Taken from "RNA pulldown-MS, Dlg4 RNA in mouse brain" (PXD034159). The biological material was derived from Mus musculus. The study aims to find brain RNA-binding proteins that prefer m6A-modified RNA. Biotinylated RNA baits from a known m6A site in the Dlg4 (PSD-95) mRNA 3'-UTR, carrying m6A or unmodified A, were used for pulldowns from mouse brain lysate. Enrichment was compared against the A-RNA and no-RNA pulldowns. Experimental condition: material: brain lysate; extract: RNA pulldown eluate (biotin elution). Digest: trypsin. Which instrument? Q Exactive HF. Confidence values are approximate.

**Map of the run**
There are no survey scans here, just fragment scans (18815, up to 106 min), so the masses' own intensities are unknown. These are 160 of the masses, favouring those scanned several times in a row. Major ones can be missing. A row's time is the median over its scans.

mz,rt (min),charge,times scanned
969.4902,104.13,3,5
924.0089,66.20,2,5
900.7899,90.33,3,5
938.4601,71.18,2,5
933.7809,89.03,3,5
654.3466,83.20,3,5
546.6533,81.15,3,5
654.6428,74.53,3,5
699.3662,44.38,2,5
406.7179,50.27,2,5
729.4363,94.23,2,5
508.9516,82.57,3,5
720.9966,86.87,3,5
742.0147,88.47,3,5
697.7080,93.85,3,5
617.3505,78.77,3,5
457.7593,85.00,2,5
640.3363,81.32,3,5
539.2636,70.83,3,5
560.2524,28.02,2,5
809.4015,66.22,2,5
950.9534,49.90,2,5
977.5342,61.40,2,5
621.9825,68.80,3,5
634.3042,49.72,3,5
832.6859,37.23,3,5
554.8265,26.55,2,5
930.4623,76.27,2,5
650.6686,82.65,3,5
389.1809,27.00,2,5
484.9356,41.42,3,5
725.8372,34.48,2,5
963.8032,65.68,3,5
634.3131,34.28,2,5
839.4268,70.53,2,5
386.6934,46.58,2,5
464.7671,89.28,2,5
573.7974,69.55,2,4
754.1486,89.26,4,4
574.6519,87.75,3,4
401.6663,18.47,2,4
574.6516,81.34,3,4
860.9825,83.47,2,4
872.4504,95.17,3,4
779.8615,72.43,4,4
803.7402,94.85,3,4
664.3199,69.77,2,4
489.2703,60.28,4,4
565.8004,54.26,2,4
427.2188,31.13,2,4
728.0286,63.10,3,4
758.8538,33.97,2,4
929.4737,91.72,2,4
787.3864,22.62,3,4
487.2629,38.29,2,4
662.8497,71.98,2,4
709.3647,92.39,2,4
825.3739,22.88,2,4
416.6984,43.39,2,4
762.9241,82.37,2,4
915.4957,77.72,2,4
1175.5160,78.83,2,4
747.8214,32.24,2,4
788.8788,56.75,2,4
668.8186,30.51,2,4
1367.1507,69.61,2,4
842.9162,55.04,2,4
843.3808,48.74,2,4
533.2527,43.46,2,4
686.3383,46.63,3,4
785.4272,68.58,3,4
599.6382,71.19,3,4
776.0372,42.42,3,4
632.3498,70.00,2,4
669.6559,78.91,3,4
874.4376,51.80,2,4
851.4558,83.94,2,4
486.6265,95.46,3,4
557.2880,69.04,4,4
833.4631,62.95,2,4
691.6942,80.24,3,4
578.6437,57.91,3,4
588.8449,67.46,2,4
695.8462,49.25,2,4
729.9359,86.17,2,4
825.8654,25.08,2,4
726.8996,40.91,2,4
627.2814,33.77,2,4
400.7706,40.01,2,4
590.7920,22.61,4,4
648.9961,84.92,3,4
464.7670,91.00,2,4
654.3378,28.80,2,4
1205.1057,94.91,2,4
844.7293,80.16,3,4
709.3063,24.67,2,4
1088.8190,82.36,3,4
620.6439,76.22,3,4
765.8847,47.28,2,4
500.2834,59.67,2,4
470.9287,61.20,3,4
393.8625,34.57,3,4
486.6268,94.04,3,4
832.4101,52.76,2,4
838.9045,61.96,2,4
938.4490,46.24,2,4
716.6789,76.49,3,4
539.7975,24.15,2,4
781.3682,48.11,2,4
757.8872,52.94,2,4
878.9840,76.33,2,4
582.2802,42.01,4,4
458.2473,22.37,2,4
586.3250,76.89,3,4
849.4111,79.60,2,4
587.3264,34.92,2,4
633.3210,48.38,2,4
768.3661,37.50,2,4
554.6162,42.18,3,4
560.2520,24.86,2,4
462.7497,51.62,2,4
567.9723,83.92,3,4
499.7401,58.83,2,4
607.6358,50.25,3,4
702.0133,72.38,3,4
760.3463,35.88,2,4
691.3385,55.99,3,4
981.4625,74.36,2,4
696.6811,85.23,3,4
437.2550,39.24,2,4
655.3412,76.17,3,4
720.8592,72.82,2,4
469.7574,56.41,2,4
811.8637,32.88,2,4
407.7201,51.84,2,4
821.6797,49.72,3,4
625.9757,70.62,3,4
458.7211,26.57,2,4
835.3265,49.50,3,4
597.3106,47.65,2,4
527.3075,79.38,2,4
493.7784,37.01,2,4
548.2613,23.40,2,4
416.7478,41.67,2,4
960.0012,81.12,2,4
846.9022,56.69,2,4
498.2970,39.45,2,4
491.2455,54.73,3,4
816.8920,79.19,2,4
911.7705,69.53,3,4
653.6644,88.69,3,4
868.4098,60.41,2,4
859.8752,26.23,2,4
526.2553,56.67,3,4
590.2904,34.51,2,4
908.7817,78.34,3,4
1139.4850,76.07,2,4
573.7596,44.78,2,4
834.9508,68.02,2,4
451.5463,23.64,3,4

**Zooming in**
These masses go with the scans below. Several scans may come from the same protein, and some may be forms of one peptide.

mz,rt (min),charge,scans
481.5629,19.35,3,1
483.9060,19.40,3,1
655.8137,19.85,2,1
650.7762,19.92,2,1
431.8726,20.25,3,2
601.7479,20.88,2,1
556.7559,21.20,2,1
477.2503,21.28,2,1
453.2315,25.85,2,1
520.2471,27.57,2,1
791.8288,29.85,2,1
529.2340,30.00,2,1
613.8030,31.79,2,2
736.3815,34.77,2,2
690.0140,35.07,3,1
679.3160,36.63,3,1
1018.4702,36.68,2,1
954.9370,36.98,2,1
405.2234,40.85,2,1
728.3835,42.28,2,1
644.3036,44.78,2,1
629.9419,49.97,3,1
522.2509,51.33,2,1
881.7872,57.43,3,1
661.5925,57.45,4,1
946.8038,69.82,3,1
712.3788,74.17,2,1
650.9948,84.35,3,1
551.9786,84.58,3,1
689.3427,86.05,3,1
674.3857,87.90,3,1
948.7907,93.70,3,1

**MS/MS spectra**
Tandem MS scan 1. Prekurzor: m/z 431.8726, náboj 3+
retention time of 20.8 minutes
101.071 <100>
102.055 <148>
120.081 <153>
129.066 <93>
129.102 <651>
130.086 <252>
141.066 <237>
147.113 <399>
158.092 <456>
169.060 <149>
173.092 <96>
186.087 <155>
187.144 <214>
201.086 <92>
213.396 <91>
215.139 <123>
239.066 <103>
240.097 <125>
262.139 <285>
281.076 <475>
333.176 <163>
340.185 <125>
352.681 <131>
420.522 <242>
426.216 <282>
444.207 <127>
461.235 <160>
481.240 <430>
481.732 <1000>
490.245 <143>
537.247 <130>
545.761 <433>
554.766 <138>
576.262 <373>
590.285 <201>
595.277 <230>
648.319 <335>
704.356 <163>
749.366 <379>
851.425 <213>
Interpreted peaks: 481.732 -> y8-NH3++, 129.102 -> y1-H2O+, 158.092 -> a2+, 545.761 -> y9-H2O++, 481.240 -> y8-H2O++, 147.113 -> y1+, 576.262 -> y5+, 262.139 -> y2+, 426.216 -> y7++, 130.086 -> y1-NH3+, 851.425 -> y7+, 590.285 -> y10++, 333.176 -> y3+, 704.356 -> y6+, 461.235 -> y4+, 186.087 -> b2+, 120.081 -> immonium F, 169.060 -> b2-NH3+, 102.055 -> immonium E, 490.245 -> y8++, 554.766 -> y9++, 352.681 -> y6++, 444.207 -> y4-NH3+, 101.071 -> immonium Q, 173.092 -> internal AE-CO, 201.086 -> internal AE
Candidate: NAEQFKDQADK
P(correct): 0.99

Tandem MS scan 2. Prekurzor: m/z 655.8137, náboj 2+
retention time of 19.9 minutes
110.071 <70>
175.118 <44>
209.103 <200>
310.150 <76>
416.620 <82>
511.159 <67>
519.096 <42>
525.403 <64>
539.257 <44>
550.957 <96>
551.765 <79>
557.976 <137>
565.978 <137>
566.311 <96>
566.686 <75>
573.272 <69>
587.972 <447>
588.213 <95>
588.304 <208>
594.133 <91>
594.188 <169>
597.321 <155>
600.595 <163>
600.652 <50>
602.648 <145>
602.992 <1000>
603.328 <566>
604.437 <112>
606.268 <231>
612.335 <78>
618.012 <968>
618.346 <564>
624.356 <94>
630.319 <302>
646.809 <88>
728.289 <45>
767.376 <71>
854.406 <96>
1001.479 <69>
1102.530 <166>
Interpreted peaks: 630.319 -> y6+, 209.103 -> b2+, 1102.530 -> y10+, 854.406 -> y8+, 646.809 -> precursor-H2O++, 551.765 -> y10++, 310.150 -> b3+, 767.376 -> y7+, 110.071 -> immonium H, 1001.479 -> y9+, 175.118 -> y1+
Candidate: AHTFSHPPSSSR
P(correct): 0.99

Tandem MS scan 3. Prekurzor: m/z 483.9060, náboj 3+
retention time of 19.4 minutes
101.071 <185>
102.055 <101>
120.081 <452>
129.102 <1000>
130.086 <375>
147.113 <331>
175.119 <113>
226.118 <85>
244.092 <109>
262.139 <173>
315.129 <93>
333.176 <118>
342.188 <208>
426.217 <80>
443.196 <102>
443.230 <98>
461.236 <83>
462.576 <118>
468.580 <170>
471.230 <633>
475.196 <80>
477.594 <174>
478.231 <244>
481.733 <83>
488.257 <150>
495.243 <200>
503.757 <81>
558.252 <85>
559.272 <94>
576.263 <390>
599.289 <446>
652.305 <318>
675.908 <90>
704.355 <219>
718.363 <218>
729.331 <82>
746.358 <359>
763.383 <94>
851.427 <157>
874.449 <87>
Compared with scan 1, this peptide measures about 156.10 Da heavier. Recurring here: that scan's y1+, y2+, y3+, y4+, y5+, y6+, y7+ and y7++. Moved by the same mass: scan 1's b2+ to 342.188 (b3+ here).
Interpreted peaks: 129.102 -> y1-H2O+, 471.230 -> b4+, 120.081 -> immonium F, 599.289 -> b5+, 576.263 -> y5+, 130.086 -> y1-NH3+, 746.358 -> b6+, 147.113 -> y1+, 652.305 -> b11++, 478.231 -> precursor-NH3+++, 704.355 -> y6+, 718.363 -> a6+, 342.188 -> b3+, 495.243 -> b8++, 101.071 -> immonium Q, 262.139 -> y2+, 851.427 -> y7+, 333.176 -> y3+, 244.092 -> internal DQ, 102.055 -> immonium E, 559.272 -> b9++, 315.129 -> internal NAE, 874.449 -> b7+, 558.252 -> y5-H2O+, 461.236 -> y4+, 481.733 -> y8-NH3++, 729.331 -> b6-NH3+, 426.217 -> y7++
Candidate: RNAEQFKDQADK
P(correct): 0.99

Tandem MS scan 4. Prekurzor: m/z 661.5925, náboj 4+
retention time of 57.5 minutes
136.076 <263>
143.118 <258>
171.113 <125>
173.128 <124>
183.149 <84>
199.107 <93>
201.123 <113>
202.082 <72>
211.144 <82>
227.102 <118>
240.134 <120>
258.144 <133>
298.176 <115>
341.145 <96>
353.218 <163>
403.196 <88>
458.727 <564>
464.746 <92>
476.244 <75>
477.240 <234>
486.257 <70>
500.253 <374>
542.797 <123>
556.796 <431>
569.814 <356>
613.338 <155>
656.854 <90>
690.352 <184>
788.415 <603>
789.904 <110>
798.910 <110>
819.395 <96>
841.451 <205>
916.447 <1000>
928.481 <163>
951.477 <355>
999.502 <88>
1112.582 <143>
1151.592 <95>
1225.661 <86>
Interpreted peaks: 916.447 -> y9+, 458.727 -> y9++, 556.796 -> b11++, 500.253 -> b10++, 143.118 -> internal IG-CO, 477.240 -> y5+, 690.352 -> y7+, 613.338 -> b12++, 1112.582 -> b11+, 171.113 -> internal IG, 173.128 -> internal IS-CO, 227.102 -> internal PE, 201.123 -> internal IS, 798.910 -> b16-H2O++, 341.145 -> internal PEN, 819.395 -> y8+, 199.107 -> internal PE-CO, 656.854 -> b13++, 999.502 -> b10+, 1225.661 -> b12+, 183.149 -> internal IP-CO, 211.144 -> internal IP, 202.082 -> internal SN
Candidate: THVHIGEGPAIISNSTIPENVTSGGR
P(correct): 0.90

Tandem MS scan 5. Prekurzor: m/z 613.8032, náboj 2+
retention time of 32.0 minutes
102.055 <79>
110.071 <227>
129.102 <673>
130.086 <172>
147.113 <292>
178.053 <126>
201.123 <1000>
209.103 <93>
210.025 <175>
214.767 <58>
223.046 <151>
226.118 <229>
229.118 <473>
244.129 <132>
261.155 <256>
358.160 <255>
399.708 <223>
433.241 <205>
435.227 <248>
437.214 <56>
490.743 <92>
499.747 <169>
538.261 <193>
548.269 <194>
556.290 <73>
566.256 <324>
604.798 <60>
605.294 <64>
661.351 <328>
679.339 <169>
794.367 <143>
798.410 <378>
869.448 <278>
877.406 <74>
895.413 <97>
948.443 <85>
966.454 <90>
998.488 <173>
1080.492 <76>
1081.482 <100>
Interpreted peaks: 201.123 -> a2+, 129.102 -> y1-H2O+, 229.118 -> b2+, 798.410 -> y7+, 661.351 -> y6+, 566.256 -> b5+, 147.113 -> y1+, 869.448 -> y8+, 261.155 -> y2+, 358.160 -> b3+, 435.227 -> y8++, 110.071 -> immonium H, 399.708 -> y7++, 433.241 -> y4+, 548.269 -> y5+, 538.261 -> a5+, 998.488 -> y9+, 130.086 -> y1-NH3+, 679.339 -> b6+, 499.747 -> y9++, 794.367 -> b7+, 244.129 -> y2-NH3+, 895.413 -> b8+, 209.103 -> internal AH, 490.743 -> y9-H2O++, 966.454 -> b9+, 948.443 -> b9-H2O+, 102.055 -> immonium E, 1080.492 -> b10+, 877.406 -> b8-H2O+, 556.290 -> y10++, 605.294 -> precursor-NH3++, 604.798 -> precursor-H2O++, 437.214 -> internal AHID
Candidate: DLEAHIDTANK
P(correct): 0.99

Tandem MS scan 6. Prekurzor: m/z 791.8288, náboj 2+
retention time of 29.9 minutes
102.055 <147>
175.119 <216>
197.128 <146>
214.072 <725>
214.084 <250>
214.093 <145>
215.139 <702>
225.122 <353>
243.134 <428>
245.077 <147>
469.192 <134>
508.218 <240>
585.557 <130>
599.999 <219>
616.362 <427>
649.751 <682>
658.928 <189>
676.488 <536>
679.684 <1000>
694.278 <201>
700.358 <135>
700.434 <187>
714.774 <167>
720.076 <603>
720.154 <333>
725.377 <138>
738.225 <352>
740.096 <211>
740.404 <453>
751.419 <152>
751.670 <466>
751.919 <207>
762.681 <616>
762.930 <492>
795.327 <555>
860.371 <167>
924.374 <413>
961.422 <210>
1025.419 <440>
Interpreted peaks: 215.139 -> a2+, 795.327 -> y7+, 1025.419 -> y9+, 243.134 -> b2+, 924.374 -> y8+, 225.122 -> b2-H2O+, 508.218 -> y4+, 175.119 -> y1+, 961.422 -> y9-CH4SO+, 694.278 -> y6+, 860.371 -> y8-CH4SO+, 102.055 -> a1+, 469.192 -> b4-H2O+
Candidate: ELEDATETADAM[+15.9949]N[+0.9840]R
P(correct): 0.95

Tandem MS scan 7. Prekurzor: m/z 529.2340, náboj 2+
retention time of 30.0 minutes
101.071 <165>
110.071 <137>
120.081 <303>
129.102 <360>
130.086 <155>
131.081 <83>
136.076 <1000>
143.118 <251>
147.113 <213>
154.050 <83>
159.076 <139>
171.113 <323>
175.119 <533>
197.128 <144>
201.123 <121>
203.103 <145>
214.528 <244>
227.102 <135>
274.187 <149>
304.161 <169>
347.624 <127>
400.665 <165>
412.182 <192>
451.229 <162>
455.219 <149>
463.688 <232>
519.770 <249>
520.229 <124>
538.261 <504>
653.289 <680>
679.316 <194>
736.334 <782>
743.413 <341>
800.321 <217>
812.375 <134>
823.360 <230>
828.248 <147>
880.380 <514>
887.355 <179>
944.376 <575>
Interpreted peaks: 653.289 -> y5+, 944.376 -> y8+, 175.119 -> y1+, 880.380 -> y8-CH4SO+, 538.261 -> y4+, 171.113 -> b2+, 120.081 -> immonium F, 143.118 -> a2+, 463.688 -> y8-H2O++, 823.360 -> y7-CH4SO+, 800.321 -> y6+, 887.355 -> y7+, 304.161 -> y2+, 400.665 -> y6++, 451.229 -> y3+, 520.229 -> precursor-H2O++
Candidate: LGSM[+15.9949]DSFER
P(correct): 0.99

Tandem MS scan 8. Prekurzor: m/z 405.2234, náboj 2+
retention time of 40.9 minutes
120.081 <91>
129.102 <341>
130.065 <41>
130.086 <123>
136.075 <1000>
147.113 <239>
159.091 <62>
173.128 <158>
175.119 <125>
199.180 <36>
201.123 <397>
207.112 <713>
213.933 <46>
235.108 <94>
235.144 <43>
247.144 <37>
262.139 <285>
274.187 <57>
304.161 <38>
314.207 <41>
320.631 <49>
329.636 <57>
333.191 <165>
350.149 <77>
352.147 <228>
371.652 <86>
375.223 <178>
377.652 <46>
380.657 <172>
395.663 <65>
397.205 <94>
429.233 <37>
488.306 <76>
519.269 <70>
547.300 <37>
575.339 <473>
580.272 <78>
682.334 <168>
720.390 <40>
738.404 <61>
Interpreted peaks: 136.075 -> immonium Y, 207.112 -> a2+, 575.339 -> y5+, 201.123 -> internal SL, 129.102 -> y1-H2O+, 262.139 -> y2+, 147.113 -> y1+, 375.223 -> y3+, 173.128 -> internal SL-CO, 130.086 -> y1-NH3+, 235.108 -> b2+, 488.306 -> y4+, 738.404 -> y6+, 314.207 -> internal SLL, 720.390 -> y6-H2O+, 429.233 -> internal SLLD
Candidate: AYSLLDK
P(correct): 0.99

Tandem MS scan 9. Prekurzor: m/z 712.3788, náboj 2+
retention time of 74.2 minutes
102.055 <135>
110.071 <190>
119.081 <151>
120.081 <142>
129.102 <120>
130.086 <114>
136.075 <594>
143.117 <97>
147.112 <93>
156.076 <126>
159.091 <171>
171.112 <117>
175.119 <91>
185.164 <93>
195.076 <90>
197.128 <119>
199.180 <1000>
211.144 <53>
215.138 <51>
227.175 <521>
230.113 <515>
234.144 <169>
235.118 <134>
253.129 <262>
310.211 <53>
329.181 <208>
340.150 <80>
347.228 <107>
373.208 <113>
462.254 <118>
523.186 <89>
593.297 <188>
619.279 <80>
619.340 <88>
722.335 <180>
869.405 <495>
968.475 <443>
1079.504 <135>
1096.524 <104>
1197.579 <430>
Interpreted peaks: 199.180 -> a2+, 227.175 -> b2+, 230.113 -> internal TQ, 869.405 -> y7+, 968.475 -> y8+, 1197.579 -> y10+, 329.181 -> internal TQV, 593.297 -> y5+, 722.335 -> y6+, 234.144 -> y2+, 120.081 -> immonium F, 1079.504 -> y9-NH3+, 102.055 -> immonium E, 129.102 -> y1-H2O+, 197.128 -> internal IT-H2O, 462.254 -> y4+, 130.086 -> y1-NH3+, 347.228 -> y3+, 1096.524 -> y9+, 147.112 -> y1+, 523.186 -> internal FEMD, 310.211 -> b3-H2O+, 215.138 -> internal IT
Candidate: IITQVFEMDISK
P(correct): 0.99

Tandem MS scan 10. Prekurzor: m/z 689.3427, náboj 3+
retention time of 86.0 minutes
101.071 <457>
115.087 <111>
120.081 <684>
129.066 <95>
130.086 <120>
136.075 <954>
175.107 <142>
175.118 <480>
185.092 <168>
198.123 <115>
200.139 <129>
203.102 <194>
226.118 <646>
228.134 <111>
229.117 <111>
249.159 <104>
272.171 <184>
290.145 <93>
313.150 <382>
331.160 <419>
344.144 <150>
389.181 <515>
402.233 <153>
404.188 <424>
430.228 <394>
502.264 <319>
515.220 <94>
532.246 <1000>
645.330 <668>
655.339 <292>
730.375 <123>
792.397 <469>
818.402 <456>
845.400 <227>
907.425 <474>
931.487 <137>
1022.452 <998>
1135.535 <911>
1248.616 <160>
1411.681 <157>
Interpreted peaks: 532.246 -> y4+, 1022.452 -> y8+, 136.075 -> immonium Y, 1135.535 -> y9+, 120.081 -> immonium F, 645.330 -> y5+, 226.118 -> internal PQ, 389.181 -> internal PQY, 175.118 -> y1+, 907.425 -> y7+, 792.397 -> y6+, 101.071 -> immonium Q, 818.402 -> b7+, 404.188 -> y3+, 331.160 -> b3+, 430.228 -> b4+, 313.150 -> b3-H2O+, 502.264 -> internal PQYI, 655.339 -> b6+, 203.102 -> b2+, 185.092 -> b2-H2O+, 1248.616 -> y10+, 1411.681 -> y11+, 402.233 -> a4+, 344.144 -> internal LDD, 175.107 -> a2+, 931.487 -> b8+, 200.139 -> internal QV-CO, 730.375 -> internal PQYILD, 198.123 -> internal PQ-CO, 228.134 -> internal QV, 229.117 -> internal LD, 515.220 -> y4-NH3+, 290.145 -> y2+
Candidate: TTQVPQYILDDFIQNDR
P(correct): 0.99

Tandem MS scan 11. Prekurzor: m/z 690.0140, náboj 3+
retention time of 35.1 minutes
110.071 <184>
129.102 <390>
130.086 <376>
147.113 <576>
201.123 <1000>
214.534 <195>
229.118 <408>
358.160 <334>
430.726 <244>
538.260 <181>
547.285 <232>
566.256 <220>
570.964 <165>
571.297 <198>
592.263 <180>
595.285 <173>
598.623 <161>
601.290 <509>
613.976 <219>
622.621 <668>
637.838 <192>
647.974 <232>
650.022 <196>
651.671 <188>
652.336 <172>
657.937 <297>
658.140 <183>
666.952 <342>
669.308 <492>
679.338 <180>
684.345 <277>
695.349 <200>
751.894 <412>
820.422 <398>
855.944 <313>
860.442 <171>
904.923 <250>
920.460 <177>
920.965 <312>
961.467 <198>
Compared with scan 5, the neutral mass is about 841.43 Da heavier. Recurring here: scan 5's b2+, b3+, b5+, b6+ and y1+. Moved by the same mass, divided by the ion's charge: that scan's y7++ to 820.422 (y14++ here), y8++ to 855.944 (y15++ here), y9++ to 920.460 (y16++ here).
Interpreted peaks: 201.123 -> a2+, 147.113 -> y1+, 751.894 -> y13++, 229.118 -> b2+, 820.422 -> y14++, 129.102 -> y1-H2O+, 130.086 -> y1-NH3+, 358.160 -> b3+, 855.944 -> y15++, 920.965 -> y16++ iso1, 904.923 -> b16++, 430.726 -> y7++, 566.256 -> b5+, 613.976 -> y16+++, 695.349 -> y12++, 961.467 -> b17++, 571.297 -> y15+++ iso1, 637.838 -> y11++, 651.671 -> y17+++, 110.071 -> immonium H, 538.260 -> a5+, 679.338 -> b6+, 920.460 -> y16++, 860.442 -> y7+, 570.964 -> y15+++
Candidate: DLEAHIDTANKN[+0.9840]REEAIK
P(correct): 0.85
Alternatives: DLEAHIDTAN[+0.9840]KNREEAIK 0.05

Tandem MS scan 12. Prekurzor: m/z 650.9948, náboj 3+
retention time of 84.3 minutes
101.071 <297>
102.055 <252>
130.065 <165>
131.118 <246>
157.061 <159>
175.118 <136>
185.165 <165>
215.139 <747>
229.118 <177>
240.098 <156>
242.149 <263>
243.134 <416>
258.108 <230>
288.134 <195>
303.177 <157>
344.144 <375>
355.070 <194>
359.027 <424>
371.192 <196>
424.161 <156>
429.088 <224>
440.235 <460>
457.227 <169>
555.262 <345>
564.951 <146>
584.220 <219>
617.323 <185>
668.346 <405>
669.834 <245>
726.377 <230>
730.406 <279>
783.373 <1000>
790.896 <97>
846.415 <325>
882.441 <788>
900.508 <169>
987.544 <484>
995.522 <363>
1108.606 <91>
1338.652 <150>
Interpreted peaks: 783.373 -> y6+, 882.441 -> y7+, 215.139 -> a2+, 440.235 -> y3+, 243.134 -> b2+, 668.346 -> y5+, 344.144 -> internal LDD, 995.522 -> y8+, 555.262 -> y4+, 846.415 -> y14-NH3++, 101.071 -> immonium Q, 102.055 -> immonium E, 669.834 -> y11++, 258.108 -> internal Q[+0.9840]Q, 726.377 -> y12++, 371.192 -> b3+, 229.118 -> internal LD, 457.227 -> internal LDDL, 303.177 -> y2+, 1338.652 -> y11+, 175.118 -> y1+, 790.896 -> y13++, 1108.606 -> y9+
Candidate: LQ[+0.9840]QELDDLLVDLDHQR
P(correct): 0.80
Alternatives: LQQ[+0.9840]ELDDLLVDLDHQR 0.15

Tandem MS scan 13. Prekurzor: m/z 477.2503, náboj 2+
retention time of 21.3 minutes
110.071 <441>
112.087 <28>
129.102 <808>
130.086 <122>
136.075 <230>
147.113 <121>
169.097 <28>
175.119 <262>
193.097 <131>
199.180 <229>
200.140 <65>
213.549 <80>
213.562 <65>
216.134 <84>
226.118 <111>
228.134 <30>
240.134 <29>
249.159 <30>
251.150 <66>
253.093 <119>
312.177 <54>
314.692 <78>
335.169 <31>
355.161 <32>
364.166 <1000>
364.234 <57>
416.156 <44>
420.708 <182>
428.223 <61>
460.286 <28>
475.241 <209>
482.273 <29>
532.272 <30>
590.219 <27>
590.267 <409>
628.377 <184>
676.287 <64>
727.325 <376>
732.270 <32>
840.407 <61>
Interpreted peaks: 364.166 -> y5++, 110.071 -> immonium H, 590.267 -> y4+, 727.325 -> y5+, 175.119 -> y1+, 136.075 -> immonium Y, 199.180 -> a2+, 475.241 -> y3+, 420.708 -> y6++, 253.093 -> internal HD, 251.150 -> internal LH, 840.407 -> y6+, 364.234 -> b3+, 312.177 -> y2+, 416.156 -> internal HDY, 355.161 -> y5-H2O++, 240.134 -> b4++, 112.087 -> immonium R-NH3
Candidate: LLHDYHR
P(correct): 0.99

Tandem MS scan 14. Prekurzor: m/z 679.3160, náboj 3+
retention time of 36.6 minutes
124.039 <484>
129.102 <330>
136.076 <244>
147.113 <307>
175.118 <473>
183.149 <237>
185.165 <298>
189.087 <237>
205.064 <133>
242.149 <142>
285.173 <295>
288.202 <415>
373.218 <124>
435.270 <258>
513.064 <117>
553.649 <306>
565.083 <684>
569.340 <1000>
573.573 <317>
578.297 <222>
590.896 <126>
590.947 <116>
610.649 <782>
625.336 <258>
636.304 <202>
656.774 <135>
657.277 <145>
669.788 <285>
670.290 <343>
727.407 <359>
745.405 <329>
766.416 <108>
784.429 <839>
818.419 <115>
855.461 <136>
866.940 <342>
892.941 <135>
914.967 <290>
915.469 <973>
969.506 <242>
Interpreted peaks: 569.340 -> y5+, 784.429 -> y8+, 175.118 -> y1+, 727.407 -> y7+, 285.173 -> y5++, 969.506 -> y10+, 189.087 -> b2+, 855.461 -> y9+, 373.218 -> y3+, 766.416 -> y8-H2O+
Candidate: TSSTC[+57.0215]SNESLNAGGTPVTPR
P(correct): 0.90

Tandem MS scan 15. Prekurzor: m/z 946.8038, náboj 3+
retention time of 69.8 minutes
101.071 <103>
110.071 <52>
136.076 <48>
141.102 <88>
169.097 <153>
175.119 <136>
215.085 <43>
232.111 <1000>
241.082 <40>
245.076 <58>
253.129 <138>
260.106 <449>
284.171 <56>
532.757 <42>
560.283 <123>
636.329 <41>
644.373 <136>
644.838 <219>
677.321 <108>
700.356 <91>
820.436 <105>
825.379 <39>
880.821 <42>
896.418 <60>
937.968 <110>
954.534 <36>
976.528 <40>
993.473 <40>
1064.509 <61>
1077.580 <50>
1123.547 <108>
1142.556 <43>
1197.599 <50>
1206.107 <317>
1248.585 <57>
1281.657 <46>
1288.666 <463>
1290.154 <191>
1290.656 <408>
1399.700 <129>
Interpreted peaks: 232.111 -> a2+, 1288.666 -> y11+, 260.106 -> b2+, 1290.656 -> y28++ iso1, 1206.107 -> y26++, 644.838 -> y11++, 1290.154 -> y28++, 169.097 -> internal PA, 1399.700 -> y12-NH3+, 560.283 -> y4+, 820.436 -> y6+, 101.071 -> immonium Q, 700.356 -> y12-NH3++, 141.102 -> internal PA-CO, 284.171 -> y2+, 110.071 -> immonium H, 1077.580 -> y9+, 1197.599 -> y26-NH3++, 636.329 -> y11-NH3++, 976.528 -> y8+
Candidate: C[+57.0215]VPAPGAGVGGGAGSGAVQPNTGVFIFEHK
P(correct): 0.90

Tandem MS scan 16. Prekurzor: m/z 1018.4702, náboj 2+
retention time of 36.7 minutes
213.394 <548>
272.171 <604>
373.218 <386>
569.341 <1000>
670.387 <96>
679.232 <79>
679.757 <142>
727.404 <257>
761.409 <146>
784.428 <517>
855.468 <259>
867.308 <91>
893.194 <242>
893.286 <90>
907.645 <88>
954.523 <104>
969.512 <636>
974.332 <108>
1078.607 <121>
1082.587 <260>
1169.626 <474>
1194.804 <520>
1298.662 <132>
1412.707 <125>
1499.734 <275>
Same neutral mass as scan 14, in a different charge state and at about the same time. Recurring here: scan 14's y3+, y5+, y7+, y8+, y9+ and y10+.
Interpreted peaks: 569.341 -> y5+, 969.512 -> y10+, 272.171 -> y2+, 784.428 -> y8+, 1169.626 -> y12+, 373.218 -> y3+, 1499.734 -> y15+, 1082.587 -> y11+, 855.468 -> y9+, 727.404 -> y7+, 1298.662 -> y13+, 1412.707 -> y14+, 670.387 -> y6+, 867.308 -> b8+
Candidate: TSSTC[+57.0215]SNESLNAGGTPVTPR
P(correct): 0.99

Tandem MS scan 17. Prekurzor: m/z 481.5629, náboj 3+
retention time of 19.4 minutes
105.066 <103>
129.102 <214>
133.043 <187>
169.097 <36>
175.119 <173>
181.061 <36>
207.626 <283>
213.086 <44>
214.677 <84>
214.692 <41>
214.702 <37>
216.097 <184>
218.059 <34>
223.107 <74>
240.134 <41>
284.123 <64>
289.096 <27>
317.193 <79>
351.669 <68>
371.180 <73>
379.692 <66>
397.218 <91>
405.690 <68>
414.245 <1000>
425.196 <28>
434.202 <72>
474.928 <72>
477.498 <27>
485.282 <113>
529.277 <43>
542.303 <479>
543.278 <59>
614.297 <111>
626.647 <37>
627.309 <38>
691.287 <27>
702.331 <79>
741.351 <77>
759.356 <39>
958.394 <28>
Interpreted peaks: 414.245 -> y4+, 542.303 -> y6+, 207.626 -> y4++, 133.043 -> immonium C(cam), 216.097 -> b2+, 175.119 -> y1+, 485.282 -> y5+, 614.297 -> y13++, 397.218 -> y4-NH3+, 317.193 -> y3+, 702.331 -> y7+, 741.351 -> b8+, 371.180 -> b8++, 351.669 -> y7++, 284.123 -> internal PDA, 213.086 -> internal PD, 240.134 -> internal APA, 759.356 -> y8+, 627.309 -> b6+, 169.097 -> internal AP, 218.059 -> internal GC[+57.0215], 958.394 -> b10+, 289.096 -> internal C[+57.0215]GA
Candidate: SQKPDAGGC[+57.0215]GAPAAR
P(correct): 0.99

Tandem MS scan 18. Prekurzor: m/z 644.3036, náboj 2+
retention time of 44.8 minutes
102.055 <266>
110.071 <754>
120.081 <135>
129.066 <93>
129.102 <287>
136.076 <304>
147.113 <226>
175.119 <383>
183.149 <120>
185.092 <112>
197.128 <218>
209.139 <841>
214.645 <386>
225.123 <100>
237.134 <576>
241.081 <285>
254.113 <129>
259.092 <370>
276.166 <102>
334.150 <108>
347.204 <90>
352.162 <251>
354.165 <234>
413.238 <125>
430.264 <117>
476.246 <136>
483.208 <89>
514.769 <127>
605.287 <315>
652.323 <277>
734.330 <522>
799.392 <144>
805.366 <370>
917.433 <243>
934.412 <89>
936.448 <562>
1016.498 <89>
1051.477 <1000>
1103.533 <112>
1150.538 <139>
Interpreted peaks: 1051.477 -> y8+, 209.139 -> a2+, 110.071 -> immonium H, 237.134 -> b2+, 936.448 -> y7+, 175.119 -> y1+, 652.323 -> y5+, 352.162 -> b3+, 799.392 -> y6+, 1150.538 -> y9+, 120.081 -> immonium F, 334.150 -> b3-H2O+
Candidate: HVDHFGFIC[+57.0215]R
P(correct): 0.99

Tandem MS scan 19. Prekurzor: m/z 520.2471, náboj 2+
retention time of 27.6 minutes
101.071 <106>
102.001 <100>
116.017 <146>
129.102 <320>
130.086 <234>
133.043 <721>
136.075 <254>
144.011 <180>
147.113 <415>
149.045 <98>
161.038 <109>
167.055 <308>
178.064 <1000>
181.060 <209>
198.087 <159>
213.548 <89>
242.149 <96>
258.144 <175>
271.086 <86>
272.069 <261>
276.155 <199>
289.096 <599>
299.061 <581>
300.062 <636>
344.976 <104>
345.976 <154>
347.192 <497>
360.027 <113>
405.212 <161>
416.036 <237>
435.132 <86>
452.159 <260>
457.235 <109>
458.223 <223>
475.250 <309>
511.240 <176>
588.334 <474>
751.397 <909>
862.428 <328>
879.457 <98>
Interpreted peaks: 751.397 -> y6+, 133.043 -> a1+, 289.096 -> b2+, 347.192 -> y3+, 588.334 -> y5+, 147.113 -> y1+, 862.428 -> y7-NH3+, 129.102 -> y1-H2O+, 475.250 -> y4+, 272.069 -> b2-NH3+, 452.159 -> b3+, 136.075 -> immonium Y, 130.086 -> y1-NH3+, 458.223 -> y4-NH3+, 276.155 -> y2+, 511.240 -> precursor-H2O++, 258.144 -> y2-H2O+, 405.212 -> internal QYL, 457.235 -> y4-H2O+, 101.071 -> immonium Q, 879.457 -> y7+, 242.149 -> internal LQ, 271.086 -> b2-H2O+, 435.132 -> b3-NH3+
Candidate: C[+57.0215]QYLQAEK
P(correct): 0.99

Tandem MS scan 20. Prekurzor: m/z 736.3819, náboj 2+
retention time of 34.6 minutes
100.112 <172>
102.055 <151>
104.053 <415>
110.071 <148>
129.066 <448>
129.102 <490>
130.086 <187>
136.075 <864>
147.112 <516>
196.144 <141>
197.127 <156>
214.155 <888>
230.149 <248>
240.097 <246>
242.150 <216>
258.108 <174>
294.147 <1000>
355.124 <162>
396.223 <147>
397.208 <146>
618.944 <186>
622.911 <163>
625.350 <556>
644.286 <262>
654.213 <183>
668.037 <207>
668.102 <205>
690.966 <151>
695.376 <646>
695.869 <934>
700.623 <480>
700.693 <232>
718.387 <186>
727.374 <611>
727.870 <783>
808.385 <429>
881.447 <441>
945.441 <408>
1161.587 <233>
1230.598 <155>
Interpreted peaks: 294.147 -> y2+, 214.155 -> a2+, 727.870 -> precursor-NH3++, 727.374 -> precursor-H2O++, 147.112 -> y1+, 129.102 -> y1-H2O+, 881.447 -> y8-CH4SO+, 808.385 -> y7+, 104.053 -> immonium M, 945.441 -> y8+, 230.149 -> y2-CH4SO+, 1161.587 -> b11-NH3+, 242.150 -> b2+, 130.086 -> y1-NH3+, 718.387 -> b7-NH3+, 110.071 -> immonium H, 396.223 -> b4-H2O+, 397.208 -> b4-NH3+
Candidate: QIATLHAQVTDM[+15.9949]K
P(correct): 0.90

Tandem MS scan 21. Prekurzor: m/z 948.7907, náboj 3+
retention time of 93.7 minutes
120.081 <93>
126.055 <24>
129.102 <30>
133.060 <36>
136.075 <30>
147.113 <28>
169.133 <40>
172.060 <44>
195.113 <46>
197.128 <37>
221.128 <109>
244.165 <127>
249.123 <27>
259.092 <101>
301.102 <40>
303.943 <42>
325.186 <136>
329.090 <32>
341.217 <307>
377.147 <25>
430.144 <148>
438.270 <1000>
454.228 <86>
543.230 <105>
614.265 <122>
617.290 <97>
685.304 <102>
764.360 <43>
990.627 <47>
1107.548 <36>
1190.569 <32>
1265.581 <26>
Interpreted peaks: 438.270 -> y4+, 341.217 -> y3+, 325.186 -> internal PVQ, 244.165 -> y2+, 221.128 -> a2+, 617.290 -> internal PVQEY, 120.081 -> immonium F, 454.228 -> internal PVQE, 195.113 -> internal PP, 764.360 -> internal PVQEYF, 169.133 -> internal PV-CO, 197.128 -> internal PV, 1107.548 -> b9-H2O+, 136.075 -> immonium Y, 129.102 -> y1-H2O+, 147.113 -> y1+, 249.123 -> b2+, 377.147 -> internal QM[+15.9949]T
Candidate: TFPVQEYFLEDC[+57.0215]IQM[+15.9949]TQFIPPPK
P(correct): 0.60

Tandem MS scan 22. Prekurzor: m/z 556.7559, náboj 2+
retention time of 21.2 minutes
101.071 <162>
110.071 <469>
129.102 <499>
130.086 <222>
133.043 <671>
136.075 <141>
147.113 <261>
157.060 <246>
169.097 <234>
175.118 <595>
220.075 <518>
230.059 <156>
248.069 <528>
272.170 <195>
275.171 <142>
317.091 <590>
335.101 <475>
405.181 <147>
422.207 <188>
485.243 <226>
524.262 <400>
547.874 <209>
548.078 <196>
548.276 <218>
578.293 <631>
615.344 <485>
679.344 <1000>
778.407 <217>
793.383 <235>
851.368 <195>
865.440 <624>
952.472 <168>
Interpreted peaks: 679.344 -> y6+, 133.043 -> a1+, 578.293 -> y5+, 865.440 -> y8+, 317.091 -> b3-H2O+, 248.069 -> b2+, 220.075 -> a2+, 129.102 -> y1-H2O+, 615.344 -> y6-CH4SO+, 335.101 -> b3+, 147.113 -> y1+, 130.086 -> y1-NH3+, 778.407 -> y7+, 422.207 -> y3+, 952.472 -> y9+, 101.071 -> immonium Q, 230.059 -> b2-H2O+, 405.181 -> y3-NH3+, 275.171 -> y2+
Candidate: C[+57.0215]SSVTGVM[+15.9949]QK
P(correct): 0.99

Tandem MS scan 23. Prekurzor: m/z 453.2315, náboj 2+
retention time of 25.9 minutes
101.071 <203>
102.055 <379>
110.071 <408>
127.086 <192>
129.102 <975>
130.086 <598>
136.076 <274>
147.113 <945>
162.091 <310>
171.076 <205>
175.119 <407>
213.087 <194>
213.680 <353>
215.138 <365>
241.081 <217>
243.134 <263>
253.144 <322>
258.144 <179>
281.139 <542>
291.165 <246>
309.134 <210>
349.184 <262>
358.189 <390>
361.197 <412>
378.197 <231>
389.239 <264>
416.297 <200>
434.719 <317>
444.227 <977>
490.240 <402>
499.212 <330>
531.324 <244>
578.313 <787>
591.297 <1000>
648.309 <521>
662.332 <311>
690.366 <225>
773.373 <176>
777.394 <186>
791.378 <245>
Interpreted peaks: 591.297 -> y5+, 444.227 -> precursor-H2O++, 129.102 -> y1-H2O+, 147.113 -> y1+, 130.086 -> y1-NH3+, 102.055 -> immonium E, 499.212 -> b5-H2O+, 389.239 -> y3+, 690.366 -> y6+, 101.071 -> a1+, 777.394 -> y7+, 258.144 -> y2-H2O+
Candidate: QSVSN[+0.9840]LEK
P(correct): 0.98

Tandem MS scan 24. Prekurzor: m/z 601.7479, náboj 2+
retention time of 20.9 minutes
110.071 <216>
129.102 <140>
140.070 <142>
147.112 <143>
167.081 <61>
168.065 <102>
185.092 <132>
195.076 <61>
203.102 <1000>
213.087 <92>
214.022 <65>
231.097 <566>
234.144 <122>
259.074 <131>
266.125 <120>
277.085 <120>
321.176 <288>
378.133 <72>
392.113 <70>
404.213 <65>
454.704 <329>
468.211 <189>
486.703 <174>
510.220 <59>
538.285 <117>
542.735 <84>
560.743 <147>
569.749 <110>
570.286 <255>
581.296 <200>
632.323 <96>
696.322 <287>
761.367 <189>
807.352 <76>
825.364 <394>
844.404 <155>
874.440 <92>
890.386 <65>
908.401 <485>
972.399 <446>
Interpreted peaks: 203.102 -> a2+, 231.097 -> b2+, 908.401 -> y8-CH4SO+, 972.399 -> y8+, 825.364 -> y7+, 454.704 -> y8-CH4SO++, 321.176 -> y3+, 696.322 -> y6+, 581.296 -> y5+, 468.211 -> y4+, 761.367 -> y7-CH4SO+, 486.703 -> y8++, 147.112 -> y1+, 129.102 -> y1-H2O+, 259.074 -> internal EM[+15.9949]-H2O, 234.144 -> y2+, 277.085 -> internal EM[+15.9949], 569.749 -> precursor-CH4SO++, 632.323 -> y6-CH4SO+, 213.087 -> b2-H2O+, 807.352 -> y7-H2O+, 378.133 -> b3+, 392.113 -> internal M[+15.9949]ED, 404.213 -> y4-CH4SO+
Candidate: TEM[+15.9949]EDLM[+15.9949]SSK
P(correct): 0.99

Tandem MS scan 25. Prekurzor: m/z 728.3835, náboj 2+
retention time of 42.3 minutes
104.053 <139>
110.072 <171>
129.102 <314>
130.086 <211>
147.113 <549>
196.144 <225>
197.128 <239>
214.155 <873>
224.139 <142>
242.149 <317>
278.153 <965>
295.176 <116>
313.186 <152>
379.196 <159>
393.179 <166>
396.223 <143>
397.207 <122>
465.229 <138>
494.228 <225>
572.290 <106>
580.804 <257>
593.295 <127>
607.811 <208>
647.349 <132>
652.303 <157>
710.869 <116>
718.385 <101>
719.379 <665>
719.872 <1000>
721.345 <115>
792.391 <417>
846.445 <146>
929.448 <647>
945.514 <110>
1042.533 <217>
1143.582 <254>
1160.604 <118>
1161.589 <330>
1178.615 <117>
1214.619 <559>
Against scan 20, this peptide measures about 16.00 Da lighter. The peaks in common include that scan's b2+ and y1+. Shifted by that mass: scan 20's y2+ to 278.153, y7+ to 792.391, y8+ to 929.448.
Interpreted peaks: 719.872 -> precursor-NH3++, 278.153 -> y2+, 214.155 -> a2+, 719.379 -> precursor-H2O++, 929.448 -> y8+, 1214.619 -> y11+, 147.113 -> y1+, 792.391 -> y7+, 1161.589 -> b11-NH3+, 242.149 -> b2+, 129.102 -> y1-H2O+, 580.804 -> b11-H2O++, 1143.582 -> y10+, 494.228 -> y4+, 1042.533 -> y9+, 130.086 -> y1-NH3+, 607.811 -> y11++, 110.072 -> immonium H, 393.179 -> y3+, 313.186 -> b3+, 846.445 -> b8-NH3+, 396.223 -> b4-H2O+, 224.139 -> b2-H2O+, 104.053 -> immonium M, 465.229 -> y8++, 647.349 -> b6-NH3+, 593.295 -> y5+, 397.207 -> b4-NH3+, 1160.604 -> b11-H2O+, 1178.615 -> b11+, 295.176 -> b3-H2O+, 945.514 -> b9-NH3+, 572.290 -> y10++, 718.385 -> b7-NH3+
Candidate: QIATLHAQVTDMK
P(correct): 0.99

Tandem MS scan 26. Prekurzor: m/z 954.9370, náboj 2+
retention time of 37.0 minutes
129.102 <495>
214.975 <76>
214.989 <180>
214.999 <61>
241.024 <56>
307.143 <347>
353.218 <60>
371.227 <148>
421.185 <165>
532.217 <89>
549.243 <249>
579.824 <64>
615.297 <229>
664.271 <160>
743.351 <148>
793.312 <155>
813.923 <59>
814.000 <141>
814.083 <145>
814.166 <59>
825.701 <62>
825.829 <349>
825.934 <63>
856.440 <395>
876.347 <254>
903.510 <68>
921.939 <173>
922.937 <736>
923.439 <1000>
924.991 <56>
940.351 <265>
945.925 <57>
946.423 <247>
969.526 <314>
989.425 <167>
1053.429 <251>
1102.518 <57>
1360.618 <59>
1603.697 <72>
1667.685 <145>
Interpreted peaks: 923.439 -> precursor-CH4SO++ iso1, 922.937 -> precursor-CH4SO++, 129.102 -> y1-H2O+, 856.440 -> b7+, 825.829 -> y13-NH3++, 307.143 -> y2+, 969.526 -> b8+, 940.351 -> y7+, 876.347 -> y7-CH4SO+, 1053.429 -> y8+, 549.243 -> y4+, 946.423 -> precursor-NH3++, 615.297 -> b5+, 421.185 -> y3+, 664.271 -> y5+, 793.312 -> y6+, 743.351 -> b6+, 371.227 -> b3+, 1667.685 -> y13+, 532.217 -> y4-NH3+, 353.218 -> b3-H2O+, 1360.618 -> b11+, 1102.518 -> y9-CH4SO+, 945.925 -> precursor-H2O++
Candidate: KLEEDQIIM[+15.9949]EDQNC[+57.0215]K
P(correct): 0.99

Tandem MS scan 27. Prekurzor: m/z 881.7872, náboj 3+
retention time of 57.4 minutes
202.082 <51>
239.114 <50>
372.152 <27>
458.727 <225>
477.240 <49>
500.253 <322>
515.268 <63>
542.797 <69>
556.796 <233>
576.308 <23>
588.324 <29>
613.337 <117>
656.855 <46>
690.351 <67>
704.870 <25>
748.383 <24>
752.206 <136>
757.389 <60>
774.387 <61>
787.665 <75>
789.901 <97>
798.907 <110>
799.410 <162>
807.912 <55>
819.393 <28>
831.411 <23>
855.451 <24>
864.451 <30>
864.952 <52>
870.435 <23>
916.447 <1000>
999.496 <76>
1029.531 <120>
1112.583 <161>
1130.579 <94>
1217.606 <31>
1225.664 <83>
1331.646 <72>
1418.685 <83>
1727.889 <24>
The same neutral mass as scan 4, in a different charge state and at about the same time. Recurring here: that scan's b12+, b12++, b13++, y5+, y7+, y8+, y9+ and y9++.
Interpreted peaks: 916.447 -> y9+, 500.253 -> b10++, 556.796 -> b11++, 458.727 -> y9++, 799.410 -> b16-H2O++ iso1, 1112.583 -> b11+, 1029.531 -> y10+, 613.337 -> b12++, 798.907 -> b16-H2O++, 1130.579 -> y11+, 1225.664 -> b12+, 1418.685 -> y14+, 999.496 -> b10+, 1331.646 -> y13+, 690.351 -> y7+, 515.268 -> y10++, 774.387 -> b7+, 757.389 -> b15++, 807.912 -> b16++, 864.952 -> b17++ iso1, 202.082 -> internal SN, 239.114 -> b2+, 477.240 -> y5+, 656.855 -> b13++, 1217.606 -> y12+, 864.451 -> b17++, 588.324 -> b5+, 819.393 -> y8+, 704.870 -> b14-H2O++, 855.451 -> b17-H2O++, 1727.889 -> b17+, 748.383 -> b15-H2O++, 831.411 -> b8+, 576.308 -> y6+
Candidate: THVHIGEGPAIISNSTIPENVTSGGR
P(correct): 0.99

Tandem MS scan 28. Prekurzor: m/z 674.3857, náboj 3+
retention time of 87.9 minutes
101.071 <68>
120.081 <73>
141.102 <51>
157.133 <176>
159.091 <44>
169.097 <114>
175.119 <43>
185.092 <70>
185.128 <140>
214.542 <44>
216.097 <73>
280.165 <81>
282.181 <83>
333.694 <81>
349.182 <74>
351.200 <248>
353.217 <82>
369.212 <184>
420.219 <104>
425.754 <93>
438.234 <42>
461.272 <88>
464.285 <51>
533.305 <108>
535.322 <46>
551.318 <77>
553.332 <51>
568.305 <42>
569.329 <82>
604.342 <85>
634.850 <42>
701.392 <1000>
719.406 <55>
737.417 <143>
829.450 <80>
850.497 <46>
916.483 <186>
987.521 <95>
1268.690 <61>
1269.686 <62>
Interpreted peaks: 701.392 -> y7+, 351.200 -> y7++, 916.483 -> y9+, 369.212 -> b4+, 157.133 -> a2+, 185.128 -> b2+, 169.097 -> internal PA, 533.305 -> y5+, 420.219 -> y4+, 987.521 -> y10+, 604.342 -> y6+, 282.181 -> b3+, 569.329 -> internal PSLASL, 353.217 -> internal PALA, 829.450 -> y8+, 349.182 -> y3+, 216.097 -> internal SQ, 185.092 -> internal PS, 101.071 -> immonium Q, 1269.686 -> y13+ iso1, 1268.690 -> y13+, 553.332 -> b6+, 141.102 -> internal PA-CO, 464.285 -> b5-H2O+, 850.497 -> b9+, 535.322 -> b6-H2O+, 175.119 -> y1+, 568.305 -> internal PALASQ, 634.850 -> y13++
Candidate: ALPSLASLPALASQPALASSR
P(correct): 0.99

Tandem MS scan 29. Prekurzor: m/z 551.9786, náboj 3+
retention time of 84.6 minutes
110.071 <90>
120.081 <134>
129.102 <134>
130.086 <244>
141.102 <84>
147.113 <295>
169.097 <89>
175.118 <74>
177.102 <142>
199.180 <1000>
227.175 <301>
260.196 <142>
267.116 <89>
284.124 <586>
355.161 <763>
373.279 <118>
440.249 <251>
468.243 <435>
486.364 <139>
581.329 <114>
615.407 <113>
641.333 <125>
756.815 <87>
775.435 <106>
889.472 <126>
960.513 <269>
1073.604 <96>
Interpreted peaks: 199.180 -> a2+, 355.161 -> internal PADA, 284.124 -> internal PAD, 468.243 -> internal PADAL, 227.175 -> b2+, 147.113 -> y1+, 960.513 -> y8+, 130.086 -> y1-NH3+, 260.196 -> y2+, 486.364 -> y4+, 129.102 -> y1-H2O+, 889.472 -> y7+, 373.279 -> y3+, 581.329 -> b6+, 615.407 -> y5+, 775.435 -> y6+, 1073.604 -> y9+, 169.097 -> internal PA, 141.102 -> internal PA-CO
Candidate: LLPADALANC[+57.0215]ELLLK
P(correct): 0.99

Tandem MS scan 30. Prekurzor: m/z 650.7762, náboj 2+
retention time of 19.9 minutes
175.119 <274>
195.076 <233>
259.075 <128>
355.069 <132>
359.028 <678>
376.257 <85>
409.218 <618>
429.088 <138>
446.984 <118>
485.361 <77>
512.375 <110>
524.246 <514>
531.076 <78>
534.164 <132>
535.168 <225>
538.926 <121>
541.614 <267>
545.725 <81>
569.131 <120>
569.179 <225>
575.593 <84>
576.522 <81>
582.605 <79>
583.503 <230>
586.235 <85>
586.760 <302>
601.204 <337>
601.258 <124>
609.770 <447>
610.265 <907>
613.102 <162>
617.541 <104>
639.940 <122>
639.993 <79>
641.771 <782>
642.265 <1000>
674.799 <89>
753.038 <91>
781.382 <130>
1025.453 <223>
Interpreted peaks: 642.265 -> precursor-NH3++, 641.771 -> precursor-H2O++, 409.218 -> y3+, 524.246 -> y4+, 175.119 -> y1+, 1025.453 -> y8+, 781.382 -> y6+, 259.075 -> b2-NH3+
Candidate: QM[+15.9949]EDEKN[+0.9840]SFR
P(correct): 0.99

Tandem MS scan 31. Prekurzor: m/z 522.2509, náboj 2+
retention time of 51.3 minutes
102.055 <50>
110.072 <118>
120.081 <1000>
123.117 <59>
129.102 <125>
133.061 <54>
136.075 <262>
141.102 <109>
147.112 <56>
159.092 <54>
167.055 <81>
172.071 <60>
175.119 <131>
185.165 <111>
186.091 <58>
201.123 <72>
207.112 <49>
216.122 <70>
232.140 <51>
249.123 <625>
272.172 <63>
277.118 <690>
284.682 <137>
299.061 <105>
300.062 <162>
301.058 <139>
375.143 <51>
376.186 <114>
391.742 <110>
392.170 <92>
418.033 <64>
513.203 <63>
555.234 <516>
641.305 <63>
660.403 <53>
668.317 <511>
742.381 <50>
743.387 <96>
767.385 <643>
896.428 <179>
Interpreted peaks: 120.081 -> immonium F, 277.118 -> b2+, 767.385 -> y6+, 249.123 -> a2+, 555.234 -> y4+, 668.317 -> y5+, 136.075 -> immonium Y, 896.428 -> y7+, 175.119 -> y1+, 376.186 -> b3+, 392.170 -> y3+, 375.143 -> y3-NH3+, 232.140 -> y2+, 102.055 -> immonium E
Candidate: FEVLYC[+57.0215]GR
P(correct): 0.99

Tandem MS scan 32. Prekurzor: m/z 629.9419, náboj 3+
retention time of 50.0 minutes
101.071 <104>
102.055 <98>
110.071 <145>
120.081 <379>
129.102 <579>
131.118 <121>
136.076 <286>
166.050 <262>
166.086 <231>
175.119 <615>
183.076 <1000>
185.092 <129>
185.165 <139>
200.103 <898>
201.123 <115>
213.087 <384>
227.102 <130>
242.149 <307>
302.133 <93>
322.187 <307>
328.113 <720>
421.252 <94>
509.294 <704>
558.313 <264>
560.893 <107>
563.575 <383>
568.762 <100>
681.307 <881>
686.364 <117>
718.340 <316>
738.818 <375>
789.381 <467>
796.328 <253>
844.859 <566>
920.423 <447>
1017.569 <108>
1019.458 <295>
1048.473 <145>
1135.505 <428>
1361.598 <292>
Interpreted peaks: 183.076 -> b2-NH3+, 200.103 -> b2+, 681.307 -> y11++, 328.113 -> internal PDD, 175.119 -> y1+, 844.859 -> y14++, 789.381 -> y6+, 920.423 -> y7+, 1135.505 -> y9+, 213.087 -> internal PD, 563.575 -> y14+++, 120.081 -> immonium F, 738.818 -> y12++, 718.340 -> y5+, 322.187 -> y2+, 1361.598 -> y11+, 558.313 -> y4+, 796.328 -> y13++, 1048.473 -> y8+, 110.071 -> immonium H, 227.102 -> internal PE, 185.092 -> internal PD-CO, 101.071 -> immonium Q, 102.055 -> immonium E, 421.252 -> y3+
Candidate: AQPDDPESQMAC[+57.0215]HVFR
P(correct): 0.99

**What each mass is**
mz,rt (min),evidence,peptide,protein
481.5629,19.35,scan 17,SQKPDAGGC[+57.0215]GAPAAR,Tbc1d4
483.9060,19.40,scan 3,RNAEQFKDQADK,Myh9
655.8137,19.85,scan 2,AHTFSHPPSSSR,Tbc1d4
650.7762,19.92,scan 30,QM[+15.9949]EDEKN[+0.9840]SFR,Myh9
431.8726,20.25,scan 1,NAEQFKDQADK,Myh9
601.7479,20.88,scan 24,TEM[+15.9949]EDLM[+15.9949]SSK,Myh9
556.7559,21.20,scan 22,C[+57.0215]SSVTGVM[+15.9949]QK,Tbc1d4
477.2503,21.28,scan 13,LLHDYHR,Tbc1d4 (or a close relative)
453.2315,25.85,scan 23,QSVSN[+0.9840]LEK,Myh9
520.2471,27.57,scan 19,C[+57.0215]QYLQAEK,Myh9
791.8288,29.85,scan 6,ELEDATETADAM[+15.9949]N[+0.9840]R,Myh9
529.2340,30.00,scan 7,LGSM[+15.9949]DSFER,Tbc1d4
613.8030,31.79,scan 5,DLEAHIDTANK,Myh9
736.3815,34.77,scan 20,QIATLHAQVTDM[+15.9949]K,Myh9
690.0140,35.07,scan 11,DLEAHIDTANKN[+0.9840]REEAIK (site uncertain),Myh9
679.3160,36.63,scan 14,TSSTC[+57.0215]SNESLNAGGTPVTPR,Tbc1d4
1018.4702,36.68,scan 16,TSSTC[+57.0215]SNESLNAGGTPVTPR,Tbc1d4
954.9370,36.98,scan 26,KLEEDQIIM[+15.9949]EDQNC[+57.0215]K,Myh9
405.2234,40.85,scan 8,AYSLLDK,Tbc1d4
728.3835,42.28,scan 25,QIATLHAQVTDMK,Myh9
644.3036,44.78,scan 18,HVDHFGFIC[+57.0215]R,Tbc1d4 (or a close relative)
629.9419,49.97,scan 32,AQPDDPESQMAC[+57.0215]HVFR,Tbc1d4
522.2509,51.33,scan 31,FEVLYC[+57.0215]GR,Tbc1d4
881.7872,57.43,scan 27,THVHIGEGPAIISNSTIPENVTSGGR,Tbc1d4
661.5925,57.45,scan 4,THVHIGEGPAIISNSTIPENVTSGGR,Tbc1d4
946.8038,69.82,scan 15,C[+57.0215]VPAPGAGVGGGAGSGAVQPNTGVFIFEHK,Tbc1d4
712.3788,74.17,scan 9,IITQVFEMDISK,Tbc1d4
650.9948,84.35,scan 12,LQ[+0.9840]QELDDLLVDLDHQR (site uncertain),Myh9
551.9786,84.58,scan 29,LLPADALANC[+57.0215]ELLLK,Tbc1d4
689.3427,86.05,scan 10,TTQVPQYILDDFIQNDR,Dhx9
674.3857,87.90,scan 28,ALPSLASLPALASQPALASSR,Tbc1d4
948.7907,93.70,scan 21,TFPVQEYFLEDC[+57.0215]IQM[+15.9949]TQFIPPPK (uncertain),"Dhx9, if the peptide is right"

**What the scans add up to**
- Scans 1, 3, 5, 6, 11, 12, 19, 20, 23, 24, 25, 26 and 30: 12 peptides of Myosin-9 (Myh9, Q8VDD5). These scans cover residues 931-938, 975-989, 1333-1342, 1358-1370, 1418-1441, 1504-1513, 1621-1638, 1856-1867 and 1899-1912 of its 1960 residues.
- Scans 2, 4, 7, 8, 9, 13, 14, 15, 16, 17, 18, 22, 27, 28, 29, 31 and 32: 15 peptides of TBC1 domain family member 4 (Tbc1d4, Q8BYJ6). These scans cover residues 66-80, 93-122, 145-160, 202-209, 279-299, 322-331, 401-410, 535-560, 593-601, 647-658, 756-775, 1006-1012, 1070-1076, 1168-1179 and 1277-1291 of its 1307 residues. 2 of the peptides could also come from a close relative.